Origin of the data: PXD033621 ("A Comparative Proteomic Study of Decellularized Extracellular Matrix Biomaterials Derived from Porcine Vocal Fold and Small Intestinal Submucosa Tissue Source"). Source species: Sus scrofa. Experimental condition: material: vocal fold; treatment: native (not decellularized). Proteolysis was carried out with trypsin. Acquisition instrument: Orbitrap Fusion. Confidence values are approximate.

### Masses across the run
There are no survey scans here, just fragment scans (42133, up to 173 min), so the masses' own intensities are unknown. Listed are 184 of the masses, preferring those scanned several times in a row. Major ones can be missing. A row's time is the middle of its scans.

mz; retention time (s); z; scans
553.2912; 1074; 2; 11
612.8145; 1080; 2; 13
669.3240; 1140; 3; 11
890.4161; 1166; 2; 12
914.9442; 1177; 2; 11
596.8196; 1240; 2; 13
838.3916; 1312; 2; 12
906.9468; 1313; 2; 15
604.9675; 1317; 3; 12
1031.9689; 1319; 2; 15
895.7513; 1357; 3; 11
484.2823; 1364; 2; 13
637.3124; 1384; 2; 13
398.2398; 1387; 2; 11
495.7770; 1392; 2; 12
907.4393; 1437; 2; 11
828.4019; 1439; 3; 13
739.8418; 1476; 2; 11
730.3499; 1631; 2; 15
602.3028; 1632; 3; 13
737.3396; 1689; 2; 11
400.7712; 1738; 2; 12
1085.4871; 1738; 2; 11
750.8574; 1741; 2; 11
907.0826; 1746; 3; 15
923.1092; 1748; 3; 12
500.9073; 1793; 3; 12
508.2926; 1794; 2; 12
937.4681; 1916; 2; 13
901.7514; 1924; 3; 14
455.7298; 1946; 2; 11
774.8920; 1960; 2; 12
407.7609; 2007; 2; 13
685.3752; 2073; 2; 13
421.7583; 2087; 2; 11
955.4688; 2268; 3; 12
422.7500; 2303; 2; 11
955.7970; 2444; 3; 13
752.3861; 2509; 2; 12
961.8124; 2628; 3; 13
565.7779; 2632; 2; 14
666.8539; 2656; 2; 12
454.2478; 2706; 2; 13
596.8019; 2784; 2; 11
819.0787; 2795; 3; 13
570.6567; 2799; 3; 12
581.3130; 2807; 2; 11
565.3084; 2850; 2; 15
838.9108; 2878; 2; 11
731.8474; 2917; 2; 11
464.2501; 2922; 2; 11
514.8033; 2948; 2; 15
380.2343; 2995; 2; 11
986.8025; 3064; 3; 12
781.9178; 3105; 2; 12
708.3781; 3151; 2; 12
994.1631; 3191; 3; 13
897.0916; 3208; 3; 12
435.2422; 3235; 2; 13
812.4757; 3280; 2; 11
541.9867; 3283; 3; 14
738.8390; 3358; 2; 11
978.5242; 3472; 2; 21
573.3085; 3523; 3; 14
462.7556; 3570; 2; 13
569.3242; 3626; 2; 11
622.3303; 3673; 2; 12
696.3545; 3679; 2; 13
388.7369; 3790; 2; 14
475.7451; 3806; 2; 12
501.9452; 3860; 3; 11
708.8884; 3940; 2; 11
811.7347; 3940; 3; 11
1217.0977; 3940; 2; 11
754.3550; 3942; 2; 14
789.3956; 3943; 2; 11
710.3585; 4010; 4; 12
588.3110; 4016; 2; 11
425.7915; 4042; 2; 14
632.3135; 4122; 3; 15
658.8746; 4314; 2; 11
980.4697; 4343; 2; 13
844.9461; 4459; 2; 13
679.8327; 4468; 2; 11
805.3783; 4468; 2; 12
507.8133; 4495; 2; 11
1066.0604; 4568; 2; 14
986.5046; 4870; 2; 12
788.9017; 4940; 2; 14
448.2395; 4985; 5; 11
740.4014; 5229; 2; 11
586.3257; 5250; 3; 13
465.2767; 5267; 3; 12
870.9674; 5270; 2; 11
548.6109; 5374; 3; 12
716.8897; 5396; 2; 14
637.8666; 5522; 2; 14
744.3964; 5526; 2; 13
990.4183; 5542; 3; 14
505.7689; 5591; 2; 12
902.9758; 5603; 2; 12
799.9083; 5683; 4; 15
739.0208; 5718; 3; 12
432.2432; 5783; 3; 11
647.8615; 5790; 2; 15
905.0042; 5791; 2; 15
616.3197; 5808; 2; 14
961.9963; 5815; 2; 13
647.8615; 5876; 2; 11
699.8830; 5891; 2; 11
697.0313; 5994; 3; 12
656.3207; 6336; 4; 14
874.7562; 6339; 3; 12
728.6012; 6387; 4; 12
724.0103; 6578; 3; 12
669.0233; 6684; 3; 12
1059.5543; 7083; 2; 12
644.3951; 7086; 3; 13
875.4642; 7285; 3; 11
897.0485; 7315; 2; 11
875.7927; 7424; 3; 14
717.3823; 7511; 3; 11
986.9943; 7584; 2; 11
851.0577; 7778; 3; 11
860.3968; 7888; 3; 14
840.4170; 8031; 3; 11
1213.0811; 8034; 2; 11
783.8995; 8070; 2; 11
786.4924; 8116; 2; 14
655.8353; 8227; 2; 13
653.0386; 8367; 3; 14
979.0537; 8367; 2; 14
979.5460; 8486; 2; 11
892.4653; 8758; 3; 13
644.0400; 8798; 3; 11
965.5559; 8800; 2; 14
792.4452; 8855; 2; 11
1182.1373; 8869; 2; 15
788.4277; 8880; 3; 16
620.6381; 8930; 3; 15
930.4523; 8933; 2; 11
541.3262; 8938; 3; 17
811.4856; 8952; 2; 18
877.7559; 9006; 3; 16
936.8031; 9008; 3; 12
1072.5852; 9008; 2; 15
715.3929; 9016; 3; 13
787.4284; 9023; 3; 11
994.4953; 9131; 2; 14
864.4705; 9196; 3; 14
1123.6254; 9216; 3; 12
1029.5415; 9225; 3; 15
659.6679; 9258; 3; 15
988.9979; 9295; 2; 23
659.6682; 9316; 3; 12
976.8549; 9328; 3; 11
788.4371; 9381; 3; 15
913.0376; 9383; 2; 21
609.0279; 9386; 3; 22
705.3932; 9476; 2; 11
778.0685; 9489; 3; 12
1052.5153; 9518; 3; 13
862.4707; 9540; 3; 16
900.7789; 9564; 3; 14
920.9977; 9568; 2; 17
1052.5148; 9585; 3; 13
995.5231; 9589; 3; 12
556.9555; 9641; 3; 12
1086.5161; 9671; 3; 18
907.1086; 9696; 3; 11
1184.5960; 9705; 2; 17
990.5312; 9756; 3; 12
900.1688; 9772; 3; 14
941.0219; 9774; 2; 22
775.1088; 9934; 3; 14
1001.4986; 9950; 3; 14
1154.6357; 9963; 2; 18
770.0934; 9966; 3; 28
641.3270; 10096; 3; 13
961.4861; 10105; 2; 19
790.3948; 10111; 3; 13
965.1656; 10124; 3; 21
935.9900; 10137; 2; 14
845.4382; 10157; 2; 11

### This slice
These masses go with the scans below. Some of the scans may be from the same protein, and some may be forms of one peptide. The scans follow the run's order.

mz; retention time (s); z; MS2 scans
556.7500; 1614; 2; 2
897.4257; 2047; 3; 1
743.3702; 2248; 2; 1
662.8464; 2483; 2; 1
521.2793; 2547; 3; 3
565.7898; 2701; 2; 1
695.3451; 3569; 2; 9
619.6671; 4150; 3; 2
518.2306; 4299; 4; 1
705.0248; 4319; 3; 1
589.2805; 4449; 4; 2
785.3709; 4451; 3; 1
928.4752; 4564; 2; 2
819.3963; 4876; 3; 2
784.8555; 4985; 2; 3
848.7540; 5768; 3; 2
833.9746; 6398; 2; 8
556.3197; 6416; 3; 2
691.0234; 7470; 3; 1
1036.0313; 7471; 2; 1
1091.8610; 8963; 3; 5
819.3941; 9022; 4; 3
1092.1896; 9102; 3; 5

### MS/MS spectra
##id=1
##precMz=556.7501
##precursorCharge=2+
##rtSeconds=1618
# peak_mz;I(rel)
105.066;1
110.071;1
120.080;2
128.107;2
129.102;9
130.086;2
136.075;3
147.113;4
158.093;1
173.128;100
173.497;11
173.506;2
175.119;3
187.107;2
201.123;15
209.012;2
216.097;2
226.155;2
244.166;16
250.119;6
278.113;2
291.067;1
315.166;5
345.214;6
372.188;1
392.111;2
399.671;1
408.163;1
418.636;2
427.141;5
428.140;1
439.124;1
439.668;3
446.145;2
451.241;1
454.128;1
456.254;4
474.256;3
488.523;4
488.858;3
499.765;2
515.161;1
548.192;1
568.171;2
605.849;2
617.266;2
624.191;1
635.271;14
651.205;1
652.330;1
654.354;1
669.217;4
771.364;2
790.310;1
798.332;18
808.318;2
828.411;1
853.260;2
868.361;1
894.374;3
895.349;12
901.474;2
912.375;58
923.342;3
Fragment annotation: 147.113 -> y1; 244.166 -> y2; 345.214 -> y3; 474.256 -> y4; 635.271 -> y5; 798.332 -> y6; 399.671 -> y6++; 912.375 -> y7; 201.123 -> b2; 315.166 -> b3; 129.102 -> y1-H2O; 130.086 -> y1-NH3; 226.155 -> y2-H2O; 617.266 -> y5-H2O; 894.374 -> y7-H2O; 895.349 -> y7-NH3; 173.128 -> a2; 250.119 -> internal NY-CO; 278.113 -> internal NY; 291.067 -> internal C[+58.0055]E; 392.111 -> internal C[+58.0055]ET; 454.128 -> internal YC[+58.0055]E; 568.171 -> internal NYC[+58.0055]E; 136.075 -> immonium Y
Match: SINYC[+58.0055]ETPK, 0.99
Protein: Nebulin isoform 3 (A0A481BBQ7)

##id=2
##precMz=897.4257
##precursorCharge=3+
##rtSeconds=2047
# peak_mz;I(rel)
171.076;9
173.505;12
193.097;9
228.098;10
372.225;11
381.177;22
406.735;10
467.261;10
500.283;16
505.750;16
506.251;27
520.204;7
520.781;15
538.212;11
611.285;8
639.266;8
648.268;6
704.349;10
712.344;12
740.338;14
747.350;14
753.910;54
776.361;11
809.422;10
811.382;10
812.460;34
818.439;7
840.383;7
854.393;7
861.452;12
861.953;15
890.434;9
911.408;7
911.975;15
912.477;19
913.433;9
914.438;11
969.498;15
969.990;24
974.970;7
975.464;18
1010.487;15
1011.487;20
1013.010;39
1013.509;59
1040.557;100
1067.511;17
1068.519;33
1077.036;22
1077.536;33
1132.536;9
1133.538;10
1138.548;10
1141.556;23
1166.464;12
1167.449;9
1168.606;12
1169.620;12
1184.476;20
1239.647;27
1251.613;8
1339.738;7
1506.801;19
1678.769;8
Fragment annotation: 500.283 -> y4; 812.460 -> y7; 406.735 -> y7++; 1040.557 -> y9; 520.781 -> y9++; 1168.606 -> y10; 1239.647 -> y11; 1506.801 -> y14; 753.910 -> y14++; 861.452 -> y16++; 911.975 -> y17++; 969.498 -> y18++; 1013.010 -> y19++; 1077.036 -> y20++; 1141.556 -> y21++; 1251.613 -> y23++; 538.212 -> b5; 1184.476 -> b11; 809.422 -> y15-NH3++; 1068.519 -> y20-NH3++; 1132.536 -> y21-H2O++; 171.076 -> b2-H2O; 228.098 -> b3-H2O; 520.204 -> b5-H2O; 648.268 -> b6-H2O; 1166.464 -> b11-H2O; 1167.449 -> b11-NH3; 467.261 -> internal PAVAQ; 861.953 -> y16++ 13C; 912.477 -> y17++ 13C; 1013.509 -> y19++ 13C; 1077.536 -> y20++ 13C
Match: TSGYEQSDTSQPAVAQPMPSKPVER, 0.99
Protein: a variant or close relative of Nebulin isoform 3 (A0A481BBQ7)

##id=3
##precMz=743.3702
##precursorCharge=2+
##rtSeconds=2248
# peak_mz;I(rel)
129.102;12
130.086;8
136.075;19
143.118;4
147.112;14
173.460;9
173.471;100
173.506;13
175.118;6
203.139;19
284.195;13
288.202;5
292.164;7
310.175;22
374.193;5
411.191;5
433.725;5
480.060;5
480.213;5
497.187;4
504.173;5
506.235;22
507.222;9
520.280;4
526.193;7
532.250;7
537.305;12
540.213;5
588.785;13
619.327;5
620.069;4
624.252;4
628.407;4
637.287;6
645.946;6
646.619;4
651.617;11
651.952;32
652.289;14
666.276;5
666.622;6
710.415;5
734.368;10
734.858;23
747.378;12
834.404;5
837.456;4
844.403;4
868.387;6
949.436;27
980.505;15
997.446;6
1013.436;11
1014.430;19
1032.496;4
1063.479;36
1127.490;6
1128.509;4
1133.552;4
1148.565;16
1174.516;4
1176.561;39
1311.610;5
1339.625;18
Fragment annotation: 147.112 -> y1; 310.175 -> y2; 537.305 -> y4; 980.505 -> y8; 506.235 -> b4; 619.327 -> b5; 747.378 -> b6; 374.193 -> b6++; 834.404 -> b7; 949.436 -> b8; 1063.479 -> b9; 532.250 -> b9++; 1176.561 -> b10; 588.785 -> b10++; 1339.625 -> b11; 129.102 -> y1-H2O; 130.086 -> y1-NH3; 292.164 -> y2-H2O; 520.280 -> y4-NH3; 1311.610 -> y11-H2O; 1148.565 -> a10; 734.368 -> precursor-H2O++; 734.858 -> precursor-NH3++; 136.075 -> immonium Y
Match: RAYDLQSDNLYK, 0.99
Protein: a variant or close relative of Nebulin isoform 3 (A0A481BBQ7)

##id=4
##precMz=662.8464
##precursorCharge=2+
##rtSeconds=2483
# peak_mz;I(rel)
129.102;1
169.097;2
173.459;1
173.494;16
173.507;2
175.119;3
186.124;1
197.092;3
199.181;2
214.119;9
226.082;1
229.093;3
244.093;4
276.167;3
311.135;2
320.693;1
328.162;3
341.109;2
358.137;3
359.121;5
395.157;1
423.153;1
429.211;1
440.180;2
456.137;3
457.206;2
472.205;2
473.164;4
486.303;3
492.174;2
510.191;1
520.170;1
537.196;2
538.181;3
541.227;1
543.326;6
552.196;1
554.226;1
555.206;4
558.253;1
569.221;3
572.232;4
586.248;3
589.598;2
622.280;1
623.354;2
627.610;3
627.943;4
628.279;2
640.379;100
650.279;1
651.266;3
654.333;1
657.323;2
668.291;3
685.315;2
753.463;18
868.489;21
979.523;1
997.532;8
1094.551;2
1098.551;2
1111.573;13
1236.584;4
Fragment annotation: 175.119 -> y1; 276.167 -> y2; 486.303 -> y4; 543.326 -> y5; 640.379 -> y6; 320.693 -> y6++; 753.463 -> y7; 868.489 -> y8; 997.532 -> y9; 1111.573 -> y10; 214.119 -> b2; 328.162 -> b3; 457.206 -> b4; 572.232 -> b5; 685.315 -> b6; 623.354 -> y6-NH3; 979.523 -> y9-H2O; 1094.551 -> y10-NH3; 197.092 -> b2-NH3; 311.135 -> b3-NH3; 440.180 -> b4-NH3; 554.226 -> b5-H2O; 555.206 -> b5-NH3; 668.291 -> b6-NH3; 186.124 -> a2; 429.211 -> a4; 657.323 -> a6; 654.333 -> precursor-NH3++; 226.082 -> internal NE-H2O; 229.093 -> internal NN; 244.093 -> internal NE; 341.109 -> internal NED-H2O; 358.137 -> internal NNE; 359.121 -> internal NED; 472.205 -> internal NEDL; 473.164 -> internal NNED
Match: VNNEDLPGPITR, 0.99
Protein: a variant or close relative of IgG heavy chain (IGHG, L8B0R9)

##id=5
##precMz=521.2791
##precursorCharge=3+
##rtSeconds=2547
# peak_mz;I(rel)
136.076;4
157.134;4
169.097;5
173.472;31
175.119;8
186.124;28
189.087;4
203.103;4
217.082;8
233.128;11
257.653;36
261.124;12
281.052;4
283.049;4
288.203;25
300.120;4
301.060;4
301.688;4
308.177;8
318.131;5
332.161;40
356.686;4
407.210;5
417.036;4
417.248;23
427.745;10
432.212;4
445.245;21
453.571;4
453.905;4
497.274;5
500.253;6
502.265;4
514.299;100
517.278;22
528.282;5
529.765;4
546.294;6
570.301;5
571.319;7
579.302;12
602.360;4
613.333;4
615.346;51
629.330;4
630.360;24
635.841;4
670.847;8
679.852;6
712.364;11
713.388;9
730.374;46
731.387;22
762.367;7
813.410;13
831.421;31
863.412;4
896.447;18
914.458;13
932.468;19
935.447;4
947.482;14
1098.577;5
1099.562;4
Fragment annotation: 175.119 -> y1; 288.203 -> y2; 417.248 -> y3; 514.299 -> y4; 257.653 -> y4++; 615.346 -> y5; 308.177 -> y5++; 730.374 -> y6; 831.421 -> y7; 932.468 -> y8; 186.124 -> b2; 517.278 -> b5; 630.360 -> b6; 947.482 -> b9; 497.274 -> y4-NH3; 712.364 -> y6-H2O; 356.686 -> y6-H2O++; 813.410 -> y7-H2O; 407.210 -> y7-H2O++; 914.458 -> y8-H2O; 1098.577 -> y10-H2O; 1099.562 -> y10-NH3; 679.852 -> y12-H2O++; 169.097 -> b2-NH3; 500.253 -> b5-NH3; 613.333 -> b6-NH3; 189.087 -> internal TD-CO; 203.103 -> internal TT; 217.082 -> internal TD; 233.128 -> internal PY-CO; 261.124 -> internal PY; 300.120 -> internal TTD-H2O; 318.131 -> internal TTD; 332.161 -> internal PYA; 445.245 -> internal PYAI; 546.294 -> internal PYAIT; 136.076 -> immonium Y
Match: GKPYAITTDTPELR, 0.99
Protein: a variant or close relative of Nebulin isoform 3 (A0A481BBQ7)

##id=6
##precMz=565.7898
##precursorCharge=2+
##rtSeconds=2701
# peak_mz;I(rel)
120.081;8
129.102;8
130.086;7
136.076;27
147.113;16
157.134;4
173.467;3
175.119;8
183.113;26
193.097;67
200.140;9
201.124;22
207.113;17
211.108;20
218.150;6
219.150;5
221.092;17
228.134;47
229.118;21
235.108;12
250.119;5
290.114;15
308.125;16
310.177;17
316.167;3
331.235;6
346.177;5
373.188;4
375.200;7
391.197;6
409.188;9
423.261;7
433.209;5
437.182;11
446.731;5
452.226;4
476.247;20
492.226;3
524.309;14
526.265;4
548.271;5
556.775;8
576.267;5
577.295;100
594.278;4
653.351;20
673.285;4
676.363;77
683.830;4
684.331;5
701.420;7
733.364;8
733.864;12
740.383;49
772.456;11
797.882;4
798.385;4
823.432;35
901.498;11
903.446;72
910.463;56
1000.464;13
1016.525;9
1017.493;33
Fragment annotation: 147.113 -> y1; 310.177 -> y2; 423.261 -> y3; 524.309 -> y4; 653.351 -> y5; 740.383 -> y6; 903.446 -> y7; 452.226 -> y7++; 1017.493 -> y8; 228.134 -> b2; 391.197 -> b3; 129.102 -> y1-H2O; 130.086 -> y1-NH3; 1000.464 -> y8-NH3; 211.108 -> b2-NH3; 373.188 -> b3-H2O; 200.140 -> a2; 136.076 -> immonium Y
Match: LNYSETLYK, 0.50; alternatively INYSETLYK, 0.50
Protein: a variant or close relative of Nebulin isoform 3 (A0A481BBQ7)
Likely also present: GYSFVTTAER, charge 2, m/z 565.78; its peaks: 175.119 -> y1; 221.092 -> b2; 308.125 -> b3; 375.200 -> y3; 476.247 -> y4; 577.295 -> y5; 676.363 -> y6; 823.432 -> y7; 910.463 -> y8

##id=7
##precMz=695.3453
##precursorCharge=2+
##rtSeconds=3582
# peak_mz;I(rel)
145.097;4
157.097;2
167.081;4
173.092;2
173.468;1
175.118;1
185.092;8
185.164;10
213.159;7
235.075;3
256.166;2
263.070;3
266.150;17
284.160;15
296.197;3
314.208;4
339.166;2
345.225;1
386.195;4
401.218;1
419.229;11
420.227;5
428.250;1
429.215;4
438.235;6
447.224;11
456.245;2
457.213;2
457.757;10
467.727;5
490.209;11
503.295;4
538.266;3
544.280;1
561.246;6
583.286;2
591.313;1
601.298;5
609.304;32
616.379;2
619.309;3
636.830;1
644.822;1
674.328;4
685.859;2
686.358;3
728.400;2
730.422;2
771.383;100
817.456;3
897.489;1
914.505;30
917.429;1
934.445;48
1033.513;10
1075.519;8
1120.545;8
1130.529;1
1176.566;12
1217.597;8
Fragment annotation: 175.118 -> y1; 490.209 -> y4; 561.246 -> y5; 674.328 -> y6; 771.383 -> y7; 386.195 -> y7++; 934.445 -> y8; 467.727 -> y8++; 1033.513 -> y9; 1120.545 -> y10; 1217.597 -> y11; 609.304 -> y11++; 644.822 -> y12++; 173.092 -> b2; 456.245 -> b5; 619.309 -> b6; 339.166 -> b4-H2O; 438.235 -> b5-H2O; 601.298 -> b6-H2O; 145.097 -> a2; 428.250 -> a5; 591.313 -> a6; 157.097 -> internal PS-CO; 167.081 -> internal PS-H2O; 185.092 -> internal PS; 266.150 -> internal PSV-H2O; 284.160 -> internal PSV; 447.224 -> internal PSVY; 544.280 -> internal PSVYP
Match: TAPSVYPLAPC[+58.0055]GR, 0.99
Protein: IgG heavy chain (IGHG, L8B0R9)

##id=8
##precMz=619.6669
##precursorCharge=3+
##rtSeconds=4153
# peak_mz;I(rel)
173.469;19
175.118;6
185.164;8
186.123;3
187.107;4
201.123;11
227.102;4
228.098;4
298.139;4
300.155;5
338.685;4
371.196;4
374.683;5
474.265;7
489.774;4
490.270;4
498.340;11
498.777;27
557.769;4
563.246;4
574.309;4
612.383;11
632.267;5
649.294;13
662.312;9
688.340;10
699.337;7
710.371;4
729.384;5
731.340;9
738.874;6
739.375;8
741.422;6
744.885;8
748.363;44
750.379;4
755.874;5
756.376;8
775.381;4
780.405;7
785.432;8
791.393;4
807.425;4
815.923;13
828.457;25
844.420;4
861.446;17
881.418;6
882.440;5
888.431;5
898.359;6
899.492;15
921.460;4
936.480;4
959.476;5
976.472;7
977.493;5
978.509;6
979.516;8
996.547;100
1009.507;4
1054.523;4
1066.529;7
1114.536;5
Fragment annotation: 175.118 -> y1; 498.340 -> y4; 612.383 -> y5; 741.422 -> y6; 828.457 -> y7; 899.492 -> y8; 996.547 -> y9; 498.777 -> y9++; 186.123 -> b2; 649.294 -> b6; 748.363 -> b7; 374.683 -> b7++; 861.446 -> b8; 979.516 -> y9-NH3; 489.774 -> y9-H2O++; 632.267 -> b6-NH3; 731.340 -> b7-NH3; 844.420 -> b8-NH3
Match: GKADYNVLPASENPLLR, 0.99
Protein: Nebulin isoform 3 (A0A481BBQ7)

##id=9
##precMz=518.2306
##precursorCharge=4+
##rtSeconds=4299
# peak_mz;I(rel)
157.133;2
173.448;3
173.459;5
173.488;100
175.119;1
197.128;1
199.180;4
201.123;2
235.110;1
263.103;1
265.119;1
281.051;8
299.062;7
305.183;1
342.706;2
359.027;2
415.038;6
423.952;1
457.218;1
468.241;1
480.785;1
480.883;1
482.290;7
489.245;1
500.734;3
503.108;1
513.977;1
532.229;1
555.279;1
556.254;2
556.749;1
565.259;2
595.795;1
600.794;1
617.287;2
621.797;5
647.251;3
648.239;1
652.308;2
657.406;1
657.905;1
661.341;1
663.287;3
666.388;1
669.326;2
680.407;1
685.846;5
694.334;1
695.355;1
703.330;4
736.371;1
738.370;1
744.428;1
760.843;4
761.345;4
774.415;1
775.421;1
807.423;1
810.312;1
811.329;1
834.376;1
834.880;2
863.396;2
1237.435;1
Fragment annotation: 305.183 -> y3; 468.241 -> y4; 555.279 -> y5; 669.326 -> y6; 863.396 -> y8; 500.734 -> y9++; 565.259 -> y10++; 621.797 -> y11++; 703.330 -> y12++; 760.843 -> y13++; 834.376 -> y14++; 201.123 -> y2-NH3; 556.254 -> y10-H2O++; 532.229 -> b4-H2O; 647.251 -> b5-H2O; 648.239 -> b5-NH3; 810.312 -> b6-H2O; 513.977 -> precursor-NH3++++; 761.345 -> y13++ 13C; 834.880 -> y14++ 13C
Match: QC[+58.0055]IFDYLEHGHNSYSAK, 0.99
Protein: Complement factor H isoform a (A0A480TLF3)

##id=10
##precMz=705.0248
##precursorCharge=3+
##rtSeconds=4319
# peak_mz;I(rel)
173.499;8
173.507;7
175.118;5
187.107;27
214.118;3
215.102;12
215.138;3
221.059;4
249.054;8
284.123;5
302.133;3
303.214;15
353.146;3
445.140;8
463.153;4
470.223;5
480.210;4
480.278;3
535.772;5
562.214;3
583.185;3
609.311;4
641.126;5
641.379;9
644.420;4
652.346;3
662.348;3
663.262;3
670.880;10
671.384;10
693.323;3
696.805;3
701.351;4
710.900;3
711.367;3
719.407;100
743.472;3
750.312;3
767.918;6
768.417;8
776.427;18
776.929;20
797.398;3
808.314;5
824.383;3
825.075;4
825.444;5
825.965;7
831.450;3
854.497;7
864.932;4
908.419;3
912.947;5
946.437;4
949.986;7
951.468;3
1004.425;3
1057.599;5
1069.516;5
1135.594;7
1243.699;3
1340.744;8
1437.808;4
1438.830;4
Fragment annotation: 175.118 -> y1; 303.214 -> y2; 743.472 -> y6; 1057.599 -> y9; 1243.699 -> y11; 1340.744 -> y12; 670.880 -> y12++; 1437.808 -> y13; 719.407 -> y13++; 776.427 -> y14++; 825.965 -> y15++; 949.986 -> y17++; 215.102 -> b2; 302.133 -> b3; 463.153 -> b4; 562.214 -> b5; 710.900 -> y13-NH3++; 767.918 -> y14-NH3++; 284.123 -> b3-H2O; 445.140 -> b4-H2O; 187.107 -> a2; 214.118 -> internal VN; 221.059 -> internal SC[+58.0055]-CO; 249.054 -> internal SC[+58.0055]; 671.384 -> y12++ 13C; 768.417 -> y14-NH3++ 13C; 776.929 -> y14++ 13C
Match: DVSC[+58.0055]VNPPSVENAVILDKR, 0.99
Protein: Complement factor H isoform a (A0A480TLF3)

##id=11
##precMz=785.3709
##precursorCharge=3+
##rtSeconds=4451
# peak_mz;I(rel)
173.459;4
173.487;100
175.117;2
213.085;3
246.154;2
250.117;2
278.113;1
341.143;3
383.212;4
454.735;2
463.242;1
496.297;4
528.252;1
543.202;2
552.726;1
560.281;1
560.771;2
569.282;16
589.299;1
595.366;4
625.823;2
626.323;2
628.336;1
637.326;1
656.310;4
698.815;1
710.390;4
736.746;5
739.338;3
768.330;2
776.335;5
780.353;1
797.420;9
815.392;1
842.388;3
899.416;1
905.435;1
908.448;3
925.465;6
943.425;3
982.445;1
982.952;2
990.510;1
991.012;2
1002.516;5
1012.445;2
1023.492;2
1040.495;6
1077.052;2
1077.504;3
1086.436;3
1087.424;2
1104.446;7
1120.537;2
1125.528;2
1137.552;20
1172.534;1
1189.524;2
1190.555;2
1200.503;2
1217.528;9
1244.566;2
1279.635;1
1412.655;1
Fragment annotation: 175.117 -> y1; 246.154 -> y2; 383.212 -> y3; 496.297 -> y4; 595.366 -> y5; 710.390 -> y6; 797.420 -> y7; 463.242 -> y8++; 1040.495 -> y9; 1137.552 -> y10; 569.282 -> y10++; 625.823 -> y11++; 982.445 -> y16++; 278.113 -> b2; 528.252 -> b4; 656.310 -> b5; 842.388 -> b6; 943.425 -> b7; 1104.446 -> b8; 552.726 -> b8++; 1217.528 -> b9; 908.448 -> y8-NH3; 454.735 -> y8-NH3++; 560.281 -> y10-H2O++; 560.771 -> y10-NH3++; 1086.436 -> b8-H2O; 1087.424 -> b8-NH3; 1200.503 -> b9-NH3; 250.117 -> a2; 213.085 -> internal PD; 341.143 -> internal PDQ; 543.202 -> internal PDQSD; 626.323 -> y11++ 13C; 982.952 -> y16++ 13C
Match: NYLHQWTC[+58.0055]LPDQSDVIHAR, 0.99
Protein: a variant or close relative of Nebulin isoform 3 (A0A481BBQ7)

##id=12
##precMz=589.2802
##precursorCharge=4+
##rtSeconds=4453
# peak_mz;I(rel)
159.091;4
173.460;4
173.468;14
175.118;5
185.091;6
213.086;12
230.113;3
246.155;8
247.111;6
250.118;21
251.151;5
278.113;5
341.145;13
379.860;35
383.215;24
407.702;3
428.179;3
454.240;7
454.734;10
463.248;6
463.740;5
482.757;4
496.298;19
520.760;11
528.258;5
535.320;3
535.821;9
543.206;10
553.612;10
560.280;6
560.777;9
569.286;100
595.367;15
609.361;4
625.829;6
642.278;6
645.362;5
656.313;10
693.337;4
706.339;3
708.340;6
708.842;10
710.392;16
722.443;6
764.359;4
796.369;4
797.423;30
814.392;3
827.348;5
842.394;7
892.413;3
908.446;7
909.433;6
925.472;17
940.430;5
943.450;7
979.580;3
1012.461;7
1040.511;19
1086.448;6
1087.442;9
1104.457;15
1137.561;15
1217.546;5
Same neutral mass as scan 11, at another charge and at about the same time. Recurring here: that scan's y5, y6, y7, y8++, y9, y10, y10++ and y11++.
Fragment annotation: 175.118 -> y1; 246.155 -> y2; 383.215 -> y3; 496.298 -> y4; 595.367 -> y5; 710.392 -> y6; 797.423 -> y7; 925.472 -> y8; 463.248 -> y8++; 1040.511 -> y9; 520.760 -> y9++; 1137.561 -> y10; 569.286 -> y10++; 379.860 -> y10+++; 625.829 -> y11++; 706.339 -> y12++; 278.113 -> b2; 528.258 -> b4; 656.313 -> b5; 842.394 -> b6; 943.450 -> b7; 1104.457 -> b8; 1217.546 -> b9; 908.446 -> y8-NH3; 454.240 -> y8-H2O++; 454.734 -> y8-NH3++; 560.280 -> y10-H2O++; 560.777 -> y10-NH3++; 1086.448 -> b8-H2O; 1087.442 -> b8-NH3; 250.118 -> a2; 185.091 -> internal PD-CO; 213.086 -> internal PD; 251.151 -> internal LH; 341.145 -> internal PDQ; 428.179 -> internal PDQS; 543.206 -> internal PDQSD; 159.091 -> immonium W
Match: NYLHQWTC[+58.0055]LPDQSDVIHAR, 0.99
Protein: a variant or close relative of Nebulin isoform 3 (A0A481BBQ7)

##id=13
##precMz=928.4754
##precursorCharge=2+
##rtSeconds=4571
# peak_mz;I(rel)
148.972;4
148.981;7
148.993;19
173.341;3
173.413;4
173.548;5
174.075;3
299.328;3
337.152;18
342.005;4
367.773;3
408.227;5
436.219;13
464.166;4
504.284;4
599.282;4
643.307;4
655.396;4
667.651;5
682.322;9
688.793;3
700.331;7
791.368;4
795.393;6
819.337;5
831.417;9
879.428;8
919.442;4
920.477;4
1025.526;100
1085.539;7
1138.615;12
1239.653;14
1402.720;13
Fragment annotation: 504.284 -> y4; 1138.615 -> y10; 1239.653 -> y11; 1402.720 -> y12; 831.417 -> b7; 1025.526 -> b9; 337.152 -> b3-H2O; 436.219 -> b4-H2O; 599.282 -> b5-H2O; 700.331 -> b6-H2O
Match: EPQVYTLPPPTEELSR, 0.90
Protein: a variant or close relative of IgG heavy chain (IGHG, L8B0R9)

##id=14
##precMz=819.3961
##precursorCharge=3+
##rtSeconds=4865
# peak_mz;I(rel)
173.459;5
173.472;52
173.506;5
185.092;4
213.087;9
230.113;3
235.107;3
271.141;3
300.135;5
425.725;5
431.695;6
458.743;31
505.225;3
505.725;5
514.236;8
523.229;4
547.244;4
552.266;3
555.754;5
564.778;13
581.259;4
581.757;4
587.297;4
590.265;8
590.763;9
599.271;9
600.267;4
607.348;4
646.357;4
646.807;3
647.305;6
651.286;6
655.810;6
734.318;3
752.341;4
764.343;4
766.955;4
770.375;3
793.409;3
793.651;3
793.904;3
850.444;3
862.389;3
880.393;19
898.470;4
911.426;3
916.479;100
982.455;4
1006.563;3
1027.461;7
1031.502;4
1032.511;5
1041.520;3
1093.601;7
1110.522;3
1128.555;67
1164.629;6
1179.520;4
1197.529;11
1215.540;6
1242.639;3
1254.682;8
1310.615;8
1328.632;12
Fragment annotation: 607.348 -> y5; 916.479 -> y8; 458.743 -> y8++; 1031.502 -> y9; 1128.555 -> y10; 564.778 -> y10++; 523.229 -> b5; 651.286 -> b6; 752.341 -> b7; 880.393 -> b8; 1027.461 -> b9; 514.236 -> b9++; 1215.540 -> b11; 1328.632 -> b12; 898.470 -> y8-H2O; 505.225 -> b5-H2O; 734.318 -> b7-H2O; 862.389 -> b8-H2O; 431.695 -> b8-H2O++; 505.725 -> b9-NH3++; 555.754 -> b10-H2O++; 1197.529 -> b11-H2O; 599.271 -> b11-H2O++; 1310.615 -> b12-H2O; 655.810 -> b12-H2O++; 185.092 -> internal PD-CO; 213.087 -> internal PD; 230.113 -> internal QT; 552.266 -> internal PPDIE; 1032.511 -> y9 13C
Match: GHAEQQTQFTSLPDPPDIEFAK, 0.90
Protein: Nebulin isoform 3 (A0A481BBQ7)

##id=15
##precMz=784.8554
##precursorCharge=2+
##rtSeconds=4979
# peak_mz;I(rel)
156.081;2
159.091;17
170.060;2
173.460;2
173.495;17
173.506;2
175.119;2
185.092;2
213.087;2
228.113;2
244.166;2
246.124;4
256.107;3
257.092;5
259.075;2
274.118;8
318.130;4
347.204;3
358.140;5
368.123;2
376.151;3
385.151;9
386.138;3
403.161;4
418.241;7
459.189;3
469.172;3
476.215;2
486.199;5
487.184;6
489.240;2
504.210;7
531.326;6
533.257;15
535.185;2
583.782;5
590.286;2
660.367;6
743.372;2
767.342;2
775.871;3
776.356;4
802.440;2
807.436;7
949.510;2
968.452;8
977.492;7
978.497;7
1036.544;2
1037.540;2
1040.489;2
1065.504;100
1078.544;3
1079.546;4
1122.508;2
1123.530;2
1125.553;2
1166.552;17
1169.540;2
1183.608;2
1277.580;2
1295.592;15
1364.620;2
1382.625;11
Fragment annotation: 175.119 -> y1; 347.204 -> y3; 418.241 -> y4; 531.326 -> y5; 660.367 -> y6; 807.436 -> y7; 968.452 -> y8; 1065.504 -> y9; 533.257 -> y9++; 1166.552 -> y10; 583.782 -> y10++; 1295.592 -> y11; 1382.625 -> y12; 274.118 -> b2; 403.161 -> b3; 504.210 -> b4; 476.215 -> y8-NH3++; 1277.580 -> y11-H2O; 1364.620 -> y12-H2O; 256.107 -> b2-H2O; 385.151 -> b3-H2O; 486.199 -> b4-H2O; 246.124 -> a2; 259.075 -> internal PC[+58.0055]; 318.130 -> internal SET; 535.185 -> internal PC[+58.0055]FE; 159.091 -> immonium W
Match: WSETPC[+58.0055]FEIATAR, 0.99
Protein: Nebulin isoform 3 (A0A481BBQ7)

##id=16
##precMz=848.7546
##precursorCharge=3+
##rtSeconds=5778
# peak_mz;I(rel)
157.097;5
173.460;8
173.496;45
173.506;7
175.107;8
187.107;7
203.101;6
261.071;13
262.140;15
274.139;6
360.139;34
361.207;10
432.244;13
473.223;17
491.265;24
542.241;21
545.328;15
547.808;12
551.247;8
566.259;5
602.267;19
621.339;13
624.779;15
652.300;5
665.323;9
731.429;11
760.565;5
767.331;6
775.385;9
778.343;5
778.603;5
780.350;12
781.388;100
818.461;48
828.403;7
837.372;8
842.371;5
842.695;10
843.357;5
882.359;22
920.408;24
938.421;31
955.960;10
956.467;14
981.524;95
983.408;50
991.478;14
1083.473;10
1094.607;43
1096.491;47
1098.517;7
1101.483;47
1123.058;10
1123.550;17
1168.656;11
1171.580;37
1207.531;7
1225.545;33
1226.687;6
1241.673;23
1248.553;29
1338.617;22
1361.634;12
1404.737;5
Fragment annotation: 262.140 -> y2; 361.207 -> y3; 432.244 -> y4; 545.328 -> y5; 731.429 -> y6; 818.461 -> y7; 981.524 -> y8; 491.265 -> y8++; 1094.607 -> y9; 547.808 -> y9++; 1241.673 -> y10; 621.339 -> y10++; 1404.737 -> y11; 1123.058 -> y19++; 1171.580 -> y20++; 781.388 -> y20+++; 203.101 -> b2; 175.107 -> a2; 566.259 -> internal PPQQD; 665.323 -> internal PPQQDV; 1123.550 -> y19++ 13C
Match: TTPPQQDVDGTYFLYSK[+58.0055]LAVDK, 0.75
Protein: IgG heavy chain (IGHG, L8B0R9), if the peptide is right

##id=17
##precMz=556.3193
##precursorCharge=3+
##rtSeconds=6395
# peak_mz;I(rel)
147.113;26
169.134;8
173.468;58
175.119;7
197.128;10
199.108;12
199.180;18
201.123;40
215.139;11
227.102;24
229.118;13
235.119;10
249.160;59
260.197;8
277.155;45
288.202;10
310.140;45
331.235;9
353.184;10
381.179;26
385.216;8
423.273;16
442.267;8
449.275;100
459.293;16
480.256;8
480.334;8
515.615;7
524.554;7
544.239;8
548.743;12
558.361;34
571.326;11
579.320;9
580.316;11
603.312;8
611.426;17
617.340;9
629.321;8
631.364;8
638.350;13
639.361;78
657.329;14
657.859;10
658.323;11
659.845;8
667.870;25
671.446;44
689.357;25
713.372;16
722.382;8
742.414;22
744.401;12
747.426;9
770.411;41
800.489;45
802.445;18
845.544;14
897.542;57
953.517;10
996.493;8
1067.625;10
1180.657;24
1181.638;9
Fragment annotation: 147.113 -> y1; 260.197 -> y2; 331.235 -> y3; 459.293 -> y4; 558.361 -> y5; 671.446 -> y6; 800.489 -> y7; 897.542 -> y8; 449.275 -> y8++; 1180.657 -> y11; 639.361 -> y12++; 277.155 -> b2; 770.411 -> b7; 442.267 -> y4-NH3; 249.160 -> a2; 742.414 -> a7; 199.108 -> internal PE-CO; 227.102 -> internal PE; 310.140 -> internal PPD; 381.179 -> internal PPDA; 638.350 -> internal PELVQA
Match: YLLPPDAPELVQAIK, 0.99
Protein: Nebulin isoform 3 (A0A481BBQ7)

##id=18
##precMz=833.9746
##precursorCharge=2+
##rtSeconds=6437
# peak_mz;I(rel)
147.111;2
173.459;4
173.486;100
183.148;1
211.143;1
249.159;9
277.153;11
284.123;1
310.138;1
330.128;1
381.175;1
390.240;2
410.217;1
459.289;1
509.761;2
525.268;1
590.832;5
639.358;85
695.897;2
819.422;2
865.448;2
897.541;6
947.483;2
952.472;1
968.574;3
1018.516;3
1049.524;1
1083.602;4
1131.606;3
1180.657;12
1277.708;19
Same neutral mass as scan 17, at another charge. The peaks in common include that scan's b2, y1, y4, y8, y11 and y12++.
Fragment annotation: 147.111 -> y1; 459.289 -> y4; 897.541 -> y8; 968.574 -> y9; 1083.602 -> y10; 1180.657 -> y11; 590.832 -> y11++; 1277.708 -> y12; 639.358 -> y12++; 695.897 -> y13++; 277.153 -> b2; 390.240 -> b3; 249.159 -> a2; 183.148 -> internal LP-CO; 211.143 -> internal LP; 284.123 -> internal PDA; 310.138 -> internal PPD; 381.175 -> internal PPDA
Match: YLLPPDAPELVQAIK, 0.99
Protein: Nebulin isoform 3 (A0A481BBQ7)

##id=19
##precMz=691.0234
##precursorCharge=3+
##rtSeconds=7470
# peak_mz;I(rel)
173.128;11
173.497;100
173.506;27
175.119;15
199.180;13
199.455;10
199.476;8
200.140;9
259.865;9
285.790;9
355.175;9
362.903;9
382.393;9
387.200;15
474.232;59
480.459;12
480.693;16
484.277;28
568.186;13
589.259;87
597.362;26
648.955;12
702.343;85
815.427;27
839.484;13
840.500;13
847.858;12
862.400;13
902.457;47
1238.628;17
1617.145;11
Fragment annotation: 175.119 -> y1; 387.200 -> y3; 474.232 -> y4; 589.259 -> y5; 702.343 -> y6; 815.427 -> y7; 902.457 -> y8; 484.277 -> b4; 597.362 -> b5; 839.484 -> b7; 1238.628 -> b11-H2O; 199.180 -> a2
Match: LLQEILENSESLLDSPDR, 0.99
Protein: Junctophilin (A0A8D1KF37)

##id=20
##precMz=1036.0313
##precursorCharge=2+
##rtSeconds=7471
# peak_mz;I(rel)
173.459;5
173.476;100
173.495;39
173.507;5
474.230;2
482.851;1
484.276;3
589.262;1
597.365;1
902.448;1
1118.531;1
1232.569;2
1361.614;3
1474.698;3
Same neutral mass as scan 19, at another charge and at about the same time. The peaks in common include that scan's b4, b5, y4, y5 and y8.
Fragment annotation: 474.230 -> y4; 589.262 -> y5; 902.448 -> y8; 1118.531 -> y10; 1232.569 -> y11; 1361.614 -> y12; 1474.698 -> y13; 484.276 -> b4; 597.365 -> b5
Match: LLQEILENSESLLDSPDR, 0.90
Protein: Junctophilin (A0A8D1KF37)

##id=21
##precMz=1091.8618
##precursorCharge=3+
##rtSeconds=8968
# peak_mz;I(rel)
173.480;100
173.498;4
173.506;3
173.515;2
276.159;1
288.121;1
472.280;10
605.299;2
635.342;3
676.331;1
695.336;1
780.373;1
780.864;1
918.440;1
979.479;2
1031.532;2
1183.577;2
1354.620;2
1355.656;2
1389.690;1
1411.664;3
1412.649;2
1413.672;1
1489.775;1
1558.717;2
Fragment annotation: 276.159 -> y2; 472.280 -> y4; 635.342 -> y5; 979.479 -> y8; 1183.577 -> y10; 1354.620 -> y12; 1411.664 -> y13; 1558.717 -> y14; 605.299 -> b6; 676.331 -> b7; 918.440 -> b9; 1031.532 -> b10; 1389.690 -> b14; 288.121 -> internal ATD
Match: AYAADIANQLATDAVQVFGGNGFNTEYPVEK, 0.90
Protein: Medium-chain specific acyl-CoA dehydrogenase, mitochondrial (ACADM, P41367)

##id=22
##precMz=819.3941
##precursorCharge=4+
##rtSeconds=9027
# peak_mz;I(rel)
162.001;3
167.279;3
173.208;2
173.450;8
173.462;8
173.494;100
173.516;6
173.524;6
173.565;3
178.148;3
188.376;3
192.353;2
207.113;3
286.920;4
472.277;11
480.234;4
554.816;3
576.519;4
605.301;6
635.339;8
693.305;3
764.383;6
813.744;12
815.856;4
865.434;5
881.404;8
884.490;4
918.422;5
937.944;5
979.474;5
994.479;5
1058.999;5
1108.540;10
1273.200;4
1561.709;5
Against scan 21, this peptide measures about 0.98 Da heavier. Shared peaks include that scan's b6, b9, y4, y5 and y8.
Fragment annotation: 472.277 -> y4; 635.339 -> y5; 764.383 -> y6; 865.434 -> y7; 979.474 -> y8; 605.301 -> b6; 918.422 -> b9; 1108.540 -> y9-H2O; 207.113 -> a2
Match: AYAADIANQLATDAVQVFGGN[+0.9840]GFNTEYPVEK, 0.55
Protein: Medium-chain specific acyl-CoA dehydrogenase, mitochondrial (ACADM, P41367), if the peptide is right

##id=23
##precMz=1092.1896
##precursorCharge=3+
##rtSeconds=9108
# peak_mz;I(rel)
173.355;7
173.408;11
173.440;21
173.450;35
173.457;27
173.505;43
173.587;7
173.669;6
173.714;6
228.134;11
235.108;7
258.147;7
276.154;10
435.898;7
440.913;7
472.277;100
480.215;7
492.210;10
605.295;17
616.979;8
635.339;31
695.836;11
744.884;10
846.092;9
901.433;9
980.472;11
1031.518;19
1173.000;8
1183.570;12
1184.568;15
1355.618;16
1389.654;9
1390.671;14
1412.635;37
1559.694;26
Against scan 21, this peptide measures about 0.98 Da heavier. Recurring here: scan 21's b6, b10, y2, y4, y5 and y10. Shifted by that mass: that scan's y12 to 1355.618, y13 to 1412.635, y14 to 1559.694.
Fragment annotation: 276.154 -> y2; 472.277 -> y4; 635.339 -> y5; 1183.570 -> y10; 1355.618 -> y12; 1412.635 -> y13; 1559.694 -> y14; 235.108 -> b2; 492.210 -> b5; 605.295 -> b6; 1031.518 -> b10; 1389.654 -> b14; 258.147 -> y2-H2O; 228.134 -> internal VQ; 1184.568 -> y10 13C
Match: AYAADIANQLATDAVQVFGGN[+0.9840]GFNTEYPVEK, 0.50; alternatively AYAADIANQLATDAVQVFGGNGFN[+0.9840]TEYPVEK, 0.35
Protein: Medium-chain specific acyl-CoA dehydrogenase, mitochondrial (ACADM, P41367)

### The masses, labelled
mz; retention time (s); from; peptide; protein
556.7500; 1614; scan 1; SINYC[+58.0055]ETPK; Nebulin isoform 3 (A0A481BBQ7)
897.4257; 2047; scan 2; TSGYEQSDTSQPAVAQPMPSKPVER; a variant or close relative of Nebulin isoform 3 (A0A481BBQ7)
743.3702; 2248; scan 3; RAYDLQSDNLYK; a variant or close relative of Nebulin isoform 3 (A0A481BBQ7)
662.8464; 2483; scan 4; VNNEDLPGPITR; a variant or close relative of IGHG
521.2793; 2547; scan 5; GKPYAITTDTPELR; a variant or close relative of Nebulin isoform 3 (A0A481BBQ7)
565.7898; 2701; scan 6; LNYSETLYK (I or L uncertain); a variant or close relative of Nebulin isoform 3 (A0A481BBQ7)
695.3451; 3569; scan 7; TAPSVYPLAPC[+58.0055]GR; IGHG
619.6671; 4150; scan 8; GKADYNVLPASENPLLR; Nebulin isoform 3 (A0A481BBQ7)
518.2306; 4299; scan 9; QC[+58.0055]IFDYLEHGHNSYSAK; Complement factor H isoform a (A0A480TLF3)
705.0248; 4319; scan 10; DVSC[+58.0055]VNPPSVENAVILDKR; Complement factor H isoform a (A0A480TLF3)
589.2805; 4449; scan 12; NYLHQWTC[+58.0055]LPDQSDVIHAR; a variant or close relative of Nebulin isoform 3 (A0A481BBQ7)
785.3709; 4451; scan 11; NYLHQWTC[+58.0055]LPDQSDVIHAR; a variant or close relative of Nebulin isoform 3 (A0A481BBQ7)
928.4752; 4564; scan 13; EPQVYTLPPPTEELSR; a variant or close relative of IGHG
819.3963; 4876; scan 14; GHAEQQTQFTSLPDPPDIEFAK; Nebulin isoform 3 (A0A481BBQ7)
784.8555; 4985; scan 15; WSETPC[+58.0055]FEIATAR; Nebulin isoform 3 (A0A481BBQ7)
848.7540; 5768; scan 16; TTPPQQDVDGTYFLYSK[+58.0055]LAVDK (uncertain); IGHG, if the peptide is right
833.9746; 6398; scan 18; YLLPPDAPELVQAIK; Nebulin isoform 3 (A0A481BBQ7)
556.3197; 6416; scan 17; YLLPPDAPELVQAIK; Nebulin isoform 3 (A0A481BBQ7)
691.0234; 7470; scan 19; LLQEILENSESLLDSPDR; Junctophilin (A0A8D1KF37)
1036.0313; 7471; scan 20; LLQEILENSESLLDSPDR; Junctophilin (A0A8D1KF37)
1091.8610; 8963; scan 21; AYAADIANQLATDAVQVFGGNGFNTEYPVEK; ACADM
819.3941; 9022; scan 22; AYAADIANQLATDAVQVFGGN[+0.9840]GFNTEYPVEK (uncertain); ACADM, if the peptide is right
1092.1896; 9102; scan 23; AYAADIANQLATDAVQVFGGN[+0.9840]GFNTEYPVEK (site uncertain); ACADM

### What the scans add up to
- Scans 1, 2, 3, 5, 6, 8, 11, 12, 14, 15, 17 and 18: 10 peptides of Nebulin isoform 3 (A0A481BBQ7) or of its close relatives.
- Scans 4, 7 and 13: 3 peptides of IgG heavy chain (IGHG, L8B0R9) or of its close relatives. Scan 16 may belong here too.
- Scans 9 and 10: 2 peptides of Complement factor H isoform a (A0A480TLF3). These scans cover residues 393-409 and 1058-1076 of its 1241 residues.